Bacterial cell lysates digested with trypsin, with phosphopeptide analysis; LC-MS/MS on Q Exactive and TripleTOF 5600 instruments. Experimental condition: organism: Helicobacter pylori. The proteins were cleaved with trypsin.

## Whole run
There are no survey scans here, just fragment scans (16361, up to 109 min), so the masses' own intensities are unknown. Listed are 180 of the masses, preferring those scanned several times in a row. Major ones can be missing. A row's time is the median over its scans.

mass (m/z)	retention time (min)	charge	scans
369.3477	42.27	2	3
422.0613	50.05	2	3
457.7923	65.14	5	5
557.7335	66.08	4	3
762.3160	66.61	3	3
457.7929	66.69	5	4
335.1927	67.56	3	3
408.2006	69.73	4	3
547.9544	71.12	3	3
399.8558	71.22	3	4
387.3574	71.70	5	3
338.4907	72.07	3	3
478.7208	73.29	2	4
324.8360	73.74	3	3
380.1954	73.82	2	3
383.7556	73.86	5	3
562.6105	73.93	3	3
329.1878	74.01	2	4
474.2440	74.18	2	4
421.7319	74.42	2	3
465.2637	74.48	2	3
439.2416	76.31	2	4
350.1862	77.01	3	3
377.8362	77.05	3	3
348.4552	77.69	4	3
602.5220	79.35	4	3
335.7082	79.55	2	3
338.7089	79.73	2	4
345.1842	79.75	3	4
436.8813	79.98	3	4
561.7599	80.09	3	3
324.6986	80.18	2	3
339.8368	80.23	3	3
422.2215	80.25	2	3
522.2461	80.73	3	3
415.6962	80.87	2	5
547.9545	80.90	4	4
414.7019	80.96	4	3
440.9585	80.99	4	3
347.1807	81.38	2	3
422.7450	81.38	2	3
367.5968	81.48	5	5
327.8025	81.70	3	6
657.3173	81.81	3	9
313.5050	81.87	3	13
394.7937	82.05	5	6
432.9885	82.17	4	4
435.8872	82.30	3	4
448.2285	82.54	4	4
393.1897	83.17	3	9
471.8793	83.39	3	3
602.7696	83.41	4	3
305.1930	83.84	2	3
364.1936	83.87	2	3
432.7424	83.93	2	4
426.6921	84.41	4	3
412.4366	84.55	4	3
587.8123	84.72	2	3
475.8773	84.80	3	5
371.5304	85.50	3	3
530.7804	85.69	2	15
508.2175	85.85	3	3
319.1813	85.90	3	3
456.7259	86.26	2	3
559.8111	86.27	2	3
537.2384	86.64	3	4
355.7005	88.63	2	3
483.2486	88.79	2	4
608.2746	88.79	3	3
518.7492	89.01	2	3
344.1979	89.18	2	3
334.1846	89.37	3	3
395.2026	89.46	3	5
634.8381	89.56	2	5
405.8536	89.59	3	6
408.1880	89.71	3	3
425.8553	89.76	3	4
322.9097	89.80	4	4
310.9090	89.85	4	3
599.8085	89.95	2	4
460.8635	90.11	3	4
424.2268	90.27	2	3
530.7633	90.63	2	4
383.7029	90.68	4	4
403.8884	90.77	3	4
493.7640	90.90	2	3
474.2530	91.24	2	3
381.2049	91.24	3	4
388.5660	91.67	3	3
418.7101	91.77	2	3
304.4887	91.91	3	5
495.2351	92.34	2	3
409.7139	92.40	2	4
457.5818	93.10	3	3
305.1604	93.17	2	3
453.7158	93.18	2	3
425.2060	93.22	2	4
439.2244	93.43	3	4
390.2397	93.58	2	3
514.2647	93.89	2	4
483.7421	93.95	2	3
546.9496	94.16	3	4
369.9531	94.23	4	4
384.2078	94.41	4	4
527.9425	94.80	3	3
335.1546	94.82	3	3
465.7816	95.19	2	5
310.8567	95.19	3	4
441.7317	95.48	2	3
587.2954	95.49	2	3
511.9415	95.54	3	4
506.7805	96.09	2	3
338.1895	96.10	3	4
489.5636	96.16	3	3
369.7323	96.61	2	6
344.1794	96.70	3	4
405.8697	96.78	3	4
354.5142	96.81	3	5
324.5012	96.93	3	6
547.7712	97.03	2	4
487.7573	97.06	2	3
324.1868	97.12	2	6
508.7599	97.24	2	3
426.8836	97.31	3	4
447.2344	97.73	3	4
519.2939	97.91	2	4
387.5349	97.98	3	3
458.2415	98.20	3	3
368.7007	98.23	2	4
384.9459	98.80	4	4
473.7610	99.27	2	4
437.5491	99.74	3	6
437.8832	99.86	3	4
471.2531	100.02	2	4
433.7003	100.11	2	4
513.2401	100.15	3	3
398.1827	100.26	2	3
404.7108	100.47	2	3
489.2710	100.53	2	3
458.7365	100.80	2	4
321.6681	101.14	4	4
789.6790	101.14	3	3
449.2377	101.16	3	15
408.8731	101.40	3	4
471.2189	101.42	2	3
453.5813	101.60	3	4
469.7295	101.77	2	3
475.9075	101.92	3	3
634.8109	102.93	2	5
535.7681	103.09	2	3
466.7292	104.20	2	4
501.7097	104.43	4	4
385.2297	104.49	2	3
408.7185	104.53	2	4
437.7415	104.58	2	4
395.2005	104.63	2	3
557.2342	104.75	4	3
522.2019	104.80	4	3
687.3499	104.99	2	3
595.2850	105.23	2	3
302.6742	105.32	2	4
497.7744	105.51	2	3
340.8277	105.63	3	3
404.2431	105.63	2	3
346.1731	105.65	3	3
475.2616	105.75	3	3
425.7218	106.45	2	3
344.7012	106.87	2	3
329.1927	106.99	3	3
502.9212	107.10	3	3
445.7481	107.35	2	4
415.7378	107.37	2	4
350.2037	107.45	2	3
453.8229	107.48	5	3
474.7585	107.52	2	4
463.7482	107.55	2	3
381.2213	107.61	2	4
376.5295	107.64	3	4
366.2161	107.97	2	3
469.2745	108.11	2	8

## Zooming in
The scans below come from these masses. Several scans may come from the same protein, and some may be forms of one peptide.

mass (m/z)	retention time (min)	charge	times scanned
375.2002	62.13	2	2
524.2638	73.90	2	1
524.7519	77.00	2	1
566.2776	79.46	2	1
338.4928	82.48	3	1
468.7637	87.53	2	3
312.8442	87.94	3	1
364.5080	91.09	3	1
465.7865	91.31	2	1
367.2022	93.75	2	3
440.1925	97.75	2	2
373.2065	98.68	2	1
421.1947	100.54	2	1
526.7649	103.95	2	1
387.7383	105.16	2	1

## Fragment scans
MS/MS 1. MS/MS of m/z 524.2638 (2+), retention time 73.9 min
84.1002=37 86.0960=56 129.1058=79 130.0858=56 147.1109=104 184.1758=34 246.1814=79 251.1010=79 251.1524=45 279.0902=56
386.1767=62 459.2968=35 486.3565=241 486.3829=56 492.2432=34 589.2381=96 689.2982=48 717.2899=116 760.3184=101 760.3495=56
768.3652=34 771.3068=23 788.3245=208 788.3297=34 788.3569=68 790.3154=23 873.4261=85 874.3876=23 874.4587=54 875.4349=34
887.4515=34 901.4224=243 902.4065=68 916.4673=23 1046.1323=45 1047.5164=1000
Assignment: MADRDQAIK (confidence 98%)
Annotation: 147.1109 is y1; 459.2968 is y4; 916.4673 is y8; 589.2381 is b5; 717.2899 is b6; 788.3297 is b7; 901.4224 is b8; 130.0858 is y1-NH3; 771.3068 is b7-NH3; 689.2982 is a6; 1047.5164 is parent; 86.0960 is immonium L/I

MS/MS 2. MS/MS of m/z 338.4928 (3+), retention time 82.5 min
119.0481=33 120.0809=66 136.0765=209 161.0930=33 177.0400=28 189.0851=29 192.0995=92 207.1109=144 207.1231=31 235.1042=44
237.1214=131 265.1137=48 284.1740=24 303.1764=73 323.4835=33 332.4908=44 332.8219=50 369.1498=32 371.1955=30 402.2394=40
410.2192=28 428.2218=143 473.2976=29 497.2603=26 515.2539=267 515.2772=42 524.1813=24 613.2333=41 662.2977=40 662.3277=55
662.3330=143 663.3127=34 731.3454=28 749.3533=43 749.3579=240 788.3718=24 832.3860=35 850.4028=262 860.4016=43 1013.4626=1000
Assignment: YTSFSGSHK (confidence 99%)
Annotation: 284.1740 is y2; 428.2218 is y4; 515.2539 is y5; 662.3277 is y6; 749.3579 is y7; 850.4028 is y8; 265.1137 is b2; 410.2192 is y4-H2O; 731.3454 is y7-H2O; 832.3860 is y8-H2O; 237.1214 is a2; 332.4908 is parent-H2O(3+); 332.8219 is parent-NH3(3+); 1013.4626 is parent; 161.0930 is int TS-CO; 189.0851 is int TS; 369.1498 is int SGSH; 120.0809 is immonium F; 136.0765 is immonium Y

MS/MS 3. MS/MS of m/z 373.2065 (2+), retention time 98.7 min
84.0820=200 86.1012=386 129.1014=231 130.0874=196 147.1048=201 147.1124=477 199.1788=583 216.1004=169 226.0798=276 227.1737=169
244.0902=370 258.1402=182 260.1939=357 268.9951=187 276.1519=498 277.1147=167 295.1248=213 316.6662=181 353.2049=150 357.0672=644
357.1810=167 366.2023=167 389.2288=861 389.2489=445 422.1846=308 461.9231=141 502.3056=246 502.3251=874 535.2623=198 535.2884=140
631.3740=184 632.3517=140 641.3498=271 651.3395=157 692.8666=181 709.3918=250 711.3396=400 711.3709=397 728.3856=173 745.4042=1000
Assignment: GGELELK (confidence 80%)
Annotation: 147.1124 is y1; 260.1939 is y2; 502.3251 is y4; 631.3740 is y5; 244.0902 is b3; 357.1810 is b4; 129.1014 is y1-H2O; 130.0874 is y1-NH3; 226.0798 is b3-H2O; 216.1004 is a3; 745.4042 is parent; 84.0820 is immonium K-NH3

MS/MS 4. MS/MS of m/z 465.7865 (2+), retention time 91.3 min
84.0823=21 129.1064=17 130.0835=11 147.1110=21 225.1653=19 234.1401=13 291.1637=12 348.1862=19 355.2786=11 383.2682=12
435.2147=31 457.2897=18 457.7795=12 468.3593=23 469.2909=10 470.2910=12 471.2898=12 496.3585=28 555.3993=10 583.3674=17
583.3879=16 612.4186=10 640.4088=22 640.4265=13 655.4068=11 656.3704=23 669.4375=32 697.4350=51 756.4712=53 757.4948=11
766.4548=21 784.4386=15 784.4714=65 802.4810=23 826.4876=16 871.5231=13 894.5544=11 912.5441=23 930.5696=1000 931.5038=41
Assignment: RIIISGGSK (confidence 99%)
Annotation: 147.1110 is y1; 234.1401 is y2; 291.1637 is y3; 348.1862 is y4; 435.2147 is y5; 383.2682 is b3; 496.3585 is b4; 583.3879 is b5; 640.4088 is b6; 697.4350 is b7; 784.4714 is b8; 130.0835 is y1-NH3; 756.4712 is y8-H2O; 766.4548 is b8-H2O; 355.2786 is a3; 468.3593 is a4; 612.4186 is a6; 669.4375 is a7; 930.5696 is parent

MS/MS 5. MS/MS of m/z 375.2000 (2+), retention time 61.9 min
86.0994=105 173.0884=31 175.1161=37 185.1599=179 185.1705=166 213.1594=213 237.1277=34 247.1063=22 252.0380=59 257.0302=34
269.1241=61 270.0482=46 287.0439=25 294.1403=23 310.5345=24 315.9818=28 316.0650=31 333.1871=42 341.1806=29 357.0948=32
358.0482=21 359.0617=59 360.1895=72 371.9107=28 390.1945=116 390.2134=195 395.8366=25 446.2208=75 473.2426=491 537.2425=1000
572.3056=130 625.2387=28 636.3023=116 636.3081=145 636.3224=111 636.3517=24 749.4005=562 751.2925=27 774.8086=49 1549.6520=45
Assignment: IVM(+15.99)GSAR (confidence 98%)
Annotation: 175.1161 is y1; 333.1871 is y3; 390.2134 is y4; 537.2425 is y5; 269.1241 is y5(2+); 636.3081 is y6; 213.1594 is b2; 360.1895 is b3; 473.2426 is y5-CH4SO; 237.1277 is y5-CH4SO(2+)

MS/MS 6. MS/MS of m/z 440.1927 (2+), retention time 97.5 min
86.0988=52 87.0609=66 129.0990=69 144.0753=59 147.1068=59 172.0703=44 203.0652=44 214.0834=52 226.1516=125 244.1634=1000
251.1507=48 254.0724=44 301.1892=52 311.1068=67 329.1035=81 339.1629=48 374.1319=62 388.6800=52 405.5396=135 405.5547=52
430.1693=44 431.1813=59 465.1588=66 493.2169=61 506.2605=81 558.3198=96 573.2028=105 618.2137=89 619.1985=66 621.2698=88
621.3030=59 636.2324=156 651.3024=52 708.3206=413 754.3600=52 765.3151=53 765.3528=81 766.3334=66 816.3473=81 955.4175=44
Assignment: (+57.02)-GGSDFDPK (confidence 75%)
Annotation: 244.1634 is y2; 506.2605 is y4; 708.3206 is y6; 765.3528 is y7; 172.0703 is b2; 374.1319 is b4; 636.2324 is b6; 618.2137 is b6-H2O; 144.0753 is a2; 203.0652 is int SD; 465.1588 is int SDFD

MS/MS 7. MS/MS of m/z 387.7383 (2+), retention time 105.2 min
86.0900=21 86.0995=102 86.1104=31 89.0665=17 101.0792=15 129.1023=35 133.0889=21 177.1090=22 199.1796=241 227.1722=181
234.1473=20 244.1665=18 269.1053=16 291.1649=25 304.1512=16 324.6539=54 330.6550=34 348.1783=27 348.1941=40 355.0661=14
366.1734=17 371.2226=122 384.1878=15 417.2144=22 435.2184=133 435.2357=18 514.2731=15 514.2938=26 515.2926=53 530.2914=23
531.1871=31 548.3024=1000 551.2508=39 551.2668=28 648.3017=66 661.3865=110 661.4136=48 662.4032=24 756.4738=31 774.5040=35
Against scan 4, this peptide measures about 156.10 Da lighter. The peaks in common include that scan's y2, y3 and y5. Moved by the same mass: scan 4's b3 to 227.1722 (b2 here).
Assignment: IIISGGSK (confidence 99%)
Annotation: 234.1473 is y2; 291.1649 is y3; 435.2184 is y5; 548.3024 is y6; 661.3865 is y7; 227.1722 is b2; 129.1023 is y1-H2O; 417.2144 is y5-H2O; 530.2914 is y6-H2O; 199.1796 is a2

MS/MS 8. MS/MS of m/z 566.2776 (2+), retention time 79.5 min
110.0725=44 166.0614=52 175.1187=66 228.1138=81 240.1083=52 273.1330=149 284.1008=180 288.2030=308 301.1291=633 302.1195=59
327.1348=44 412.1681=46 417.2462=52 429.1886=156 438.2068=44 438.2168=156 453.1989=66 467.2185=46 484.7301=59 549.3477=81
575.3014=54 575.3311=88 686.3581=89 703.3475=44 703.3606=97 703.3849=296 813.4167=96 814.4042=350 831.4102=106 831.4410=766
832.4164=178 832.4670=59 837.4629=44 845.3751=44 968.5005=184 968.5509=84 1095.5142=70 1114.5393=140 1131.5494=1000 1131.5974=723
Assignment: YHQQSAEIR (confidence 99%)
Annotation: 175.1187 is y1; 288.2030 is y2; 417.2462 is y3; 703.3849 is y6; 831.4410 is y7; 968.5005 is y8; 301.1291 is b2; 429.1886 is b3; 686.3581 is y6-NH3; 813.4167 is y7-H2O; 814.4042 is y7-NH3; 412.1681 is b3-NH3; 273.1330 is a2; 1131.5494 is parent; 110.0725 is immonium H

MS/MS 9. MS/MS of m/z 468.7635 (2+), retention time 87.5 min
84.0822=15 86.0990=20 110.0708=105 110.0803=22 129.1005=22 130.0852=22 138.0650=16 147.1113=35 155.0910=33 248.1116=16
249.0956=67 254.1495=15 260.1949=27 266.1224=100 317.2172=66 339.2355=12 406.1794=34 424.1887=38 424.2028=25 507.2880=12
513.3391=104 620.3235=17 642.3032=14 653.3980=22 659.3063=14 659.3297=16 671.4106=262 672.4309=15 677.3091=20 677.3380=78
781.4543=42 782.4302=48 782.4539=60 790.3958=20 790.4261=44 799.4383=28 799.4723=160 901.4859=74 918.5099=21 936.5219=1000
Assignment: HQGTPVGLK (confidence 99%)
Annotation: 147.1113 is y1; 260.1949 is y2; 317.2172 is y3; 513.3391 is y5; 671.4106 is y7; 799.4723 is y8; 266.1224 is b2; 424.1887 is b4; 620.3235 is b6; 677.3380 is b7; 790.4261 is b8; 129.1005 is y1-H2O; 130.0852 is y1-NH3; 653.3980 is y7-H2O; 781.4543 is y8-H2O; 782.4302 is y8-NH3; 248.1116 is b2-H2O; 249.0956 is b2-NH3; 406.1794 is b4-H2O; 659.3297 is b7-H2O; 936.5219 is parent; 254.1495 is int PVG; 84.0822 is immonium K-NH3; 86.0990 is immonium L/I; 110.0708 is immonium H

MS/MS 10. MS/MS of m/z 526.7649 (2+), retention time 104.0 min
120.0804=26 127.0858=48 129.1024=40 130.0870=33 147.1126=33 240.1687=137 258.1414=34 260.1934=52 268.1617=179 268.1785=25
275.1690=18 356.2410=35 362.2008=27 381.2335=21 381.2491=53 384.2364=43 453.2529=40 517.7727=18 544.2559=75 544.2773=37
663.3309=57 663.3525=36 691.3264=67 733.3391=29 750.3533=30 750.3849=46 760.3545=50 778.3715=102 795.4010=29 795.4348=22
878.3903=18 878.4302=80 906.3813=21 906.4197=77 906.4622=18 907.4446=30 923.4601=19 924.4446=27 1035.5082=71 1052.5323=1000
Assignment: RNIC(+57.02)FSQK (confidence 99%)
Annotation: 147.1126 is y1; 275.1690 is y2; 362.2008 is y3; 384.2364 is b3; 544.2559 is b4; 691.3264 is b5; 778.3715 is b6; 906.4197 is b7; 129.1024 is y1-H2O; 130.0870 is y1-NH3; 258.1414 is y2-NH3; 878.4302 is y7-H2O; 760.3545 is b6-H2O; 356.2410 is a3; 663.3309 is a5; 517.7727 is parent-H2O(2+); 120.0804 is immonium F

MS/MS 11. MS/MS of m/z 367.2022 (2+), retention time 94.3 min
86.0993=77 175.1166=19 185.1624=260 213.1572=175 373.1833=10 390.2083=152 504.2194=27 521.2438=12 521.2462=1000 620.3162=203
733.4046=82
Compared with scan 5, this peptide measures about 16.00 Da lighter. Shared peaks include that scan's b2, y1 and y4. Shifted by that mass: that scan's y5 to 521.2462, y6 to 620.3162.
Assignment: IVMGSAR (confidence 99%)
Annotation: 175.1166 is y1; 390.2083 is y4; 521.2462 is y5; 620.3162 is y6; 213.1572 is b2; 373.1833 is y4-NH3; 504.2194 is y5-NH3; 185.1624 is a2; 86.0993 is immonium L/I

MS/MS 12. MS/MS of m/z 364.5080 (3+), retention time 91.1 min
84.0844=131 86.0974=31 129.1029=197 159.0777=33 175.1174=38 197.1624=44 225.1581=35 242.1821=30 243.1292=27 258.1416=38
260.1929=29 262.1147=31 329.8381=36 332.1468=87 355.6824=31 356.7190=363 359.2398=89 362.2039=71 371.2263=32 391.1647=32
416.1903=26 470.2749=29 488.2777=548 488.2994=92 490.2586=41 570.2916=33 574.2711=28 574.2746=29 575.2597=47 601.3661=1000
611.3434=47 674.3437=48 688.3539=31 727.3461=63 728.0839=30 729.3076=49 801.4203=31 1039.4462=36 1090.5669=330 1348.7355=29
Assignment: NFEPNQSQK (confidence 90%)
Annotation: 362.2039 is y3; 490.2586 is y4; 262.1147 is b2; 391.1647 is b3; 129.1029 is y1-H2O; 258.1416 is y2-NH3

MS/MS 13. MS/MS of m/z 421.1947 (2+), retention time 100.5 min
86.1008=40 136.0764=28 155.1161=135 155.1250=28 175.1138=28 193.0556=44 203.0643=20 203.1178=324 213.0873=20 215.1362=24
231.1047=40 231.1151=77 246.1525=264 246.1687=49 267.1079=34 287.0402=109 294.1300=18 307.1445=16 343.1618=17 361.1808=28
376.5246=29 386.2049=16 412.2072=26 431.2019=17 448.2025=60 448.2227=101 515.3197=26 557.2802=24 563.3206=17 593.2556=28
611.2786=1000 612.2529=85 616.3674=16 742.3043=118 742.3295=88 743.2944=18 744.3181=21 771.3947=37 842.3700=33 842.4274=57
Assignment: VMYSDAR (confidence 99%)
Annotation: 246.1525 is y2; 361.1808 is y3; 448.2227 is y4; 611.2786 is y5; 742.3295 is y6; 231.1151 is b2; 203.1178 is a2; 203.0643 is int SD; 136.0764 is immonium Y

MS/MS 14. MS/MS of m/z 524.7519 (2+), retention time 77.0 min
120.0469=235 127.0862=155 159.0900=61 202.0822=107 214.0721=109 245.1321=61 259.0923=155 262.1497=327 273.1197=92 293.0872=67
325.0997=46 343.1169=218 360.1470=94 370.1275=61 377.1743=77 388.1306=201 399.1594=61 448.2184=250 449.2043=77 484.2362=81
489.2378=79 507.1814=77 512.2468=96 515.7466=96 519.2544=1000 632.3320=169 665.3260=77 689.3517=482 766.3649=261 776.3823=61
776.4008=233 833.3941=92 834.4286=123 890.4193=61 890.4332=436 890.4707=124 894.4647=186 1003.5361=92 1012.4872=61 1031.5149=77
Assignment: ASGGSGIAADSR (confidence 99%)
Annotation: 262.1497 is y2; 377.1743 is y3; 448.2184 is y4; 519.2544 is y5; 632.3320 is y6; 689.3517 is y7; 776.3823 is y8; 890.4332 is y10; 489.2378 is y11(2+); 273.1197 is b4; 360.1470 is b5; 399.1594 is b6-H2O; 512.2468 is b7-H2O; 515.7466 is parent-H2O(2+); 202.0822 is int SGG

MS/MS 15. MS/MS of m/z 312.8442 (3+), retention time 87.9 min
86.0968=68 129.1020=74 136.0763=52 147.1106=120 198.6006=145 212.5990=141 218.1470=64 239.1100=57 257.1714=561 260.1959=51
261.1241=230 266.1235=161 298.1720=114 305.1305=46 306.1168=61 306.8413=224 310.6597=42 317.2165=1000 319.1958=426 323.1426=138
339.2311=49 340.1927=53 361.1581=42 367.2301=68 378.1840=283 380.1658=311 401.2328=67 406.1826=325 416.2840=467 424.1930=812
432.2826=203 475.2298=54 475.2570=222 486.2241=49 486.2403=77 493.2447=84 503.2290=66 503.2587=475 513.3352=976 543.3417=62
The same neutral mass as scan 9, at another charge and at about the same time. Recurring here: scan 9's b2, b4, y1, y2, y3 and y5.
Assignment: HQGTPVGLK (confidence 99%)
Annotation: 147.1106 is y1; 260.1959 is y2; 317.2165 is y3; 416.2840 is y4; 513.3352 is y5; 257.1714 is y5(2+); 266.1235 is b2; 323.1426 is b3; 424.1930 is b4; 212.5990 is b4(2+); 261.1241 is b5(2+); 310.6597 is b6(2+); 129.1020 is y1-H2O; 305.1305 is b3-H2O; 306.1168 is b3-NH3; 406.1826 is b4-H2O; 503.2290 is b5-H2O; 306.8413 is parent-H2O(3+); 298.1720 is int TPV; 367.2301 is int PVGL; 86.0968 is immonium L/I

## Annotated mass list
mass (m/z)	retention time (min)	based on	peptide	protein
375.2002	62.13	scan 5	IVM(+15.99)GSAR	rplK
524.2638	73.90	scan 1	MADRDQAIK	L-glutamate gamma-semialdehyde dehydrogenase (A0A7K1NZN3)
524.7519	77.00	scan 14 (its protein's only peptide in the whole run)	ASGGSGIAADSR	lpoB (rests on one peptide)
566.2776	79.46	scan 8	YHQQSAEIR	5'-nucleotidase, lipoprotein e(P4) family (A0ABD7CDB6)
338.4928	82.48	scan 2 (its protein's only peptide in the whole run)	YTSFSGSHK	lpxC (rests on one peptide)
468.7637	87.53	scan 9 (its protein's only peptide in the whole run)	HQGTPVGLK	rplY (rests on one peptide)
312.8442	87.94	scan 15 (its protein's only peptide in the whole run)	HQGTPVGLK	rplY (rests on one peptide)
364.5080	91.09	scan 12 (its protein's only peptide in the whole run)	NFEPNQSQK	AAA family ATPase (A0A3N5CPK3) (rests on one peptide)
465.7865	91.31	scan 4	RIIISGGSK	cagE
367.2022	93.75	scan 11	IVMGSAR	rplK
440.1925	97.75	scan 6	(+57.02)-GGSDFDPK (uncertain)	Glutamate dehydrogenase (A0AB36S2A8), if the peptide is right
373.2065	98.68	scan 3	GGELELK (uncertain)	dnaJ, if the peptide is right
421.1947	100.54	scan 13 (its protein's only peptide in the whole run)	VMYSDAR	hofD (rests on one peptide)
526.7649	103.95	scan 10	RNIC(+57.02)FSQK	Lipoprotein (A0AAE7TS54)
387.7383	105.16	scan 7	IIISGGSK	cagE

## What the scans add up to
- Scans 4 and 7: 2 peptides of Type IV secretion system protein CagE (cagE, Q48252). These scans cover residues 445-453 of its 983 residues.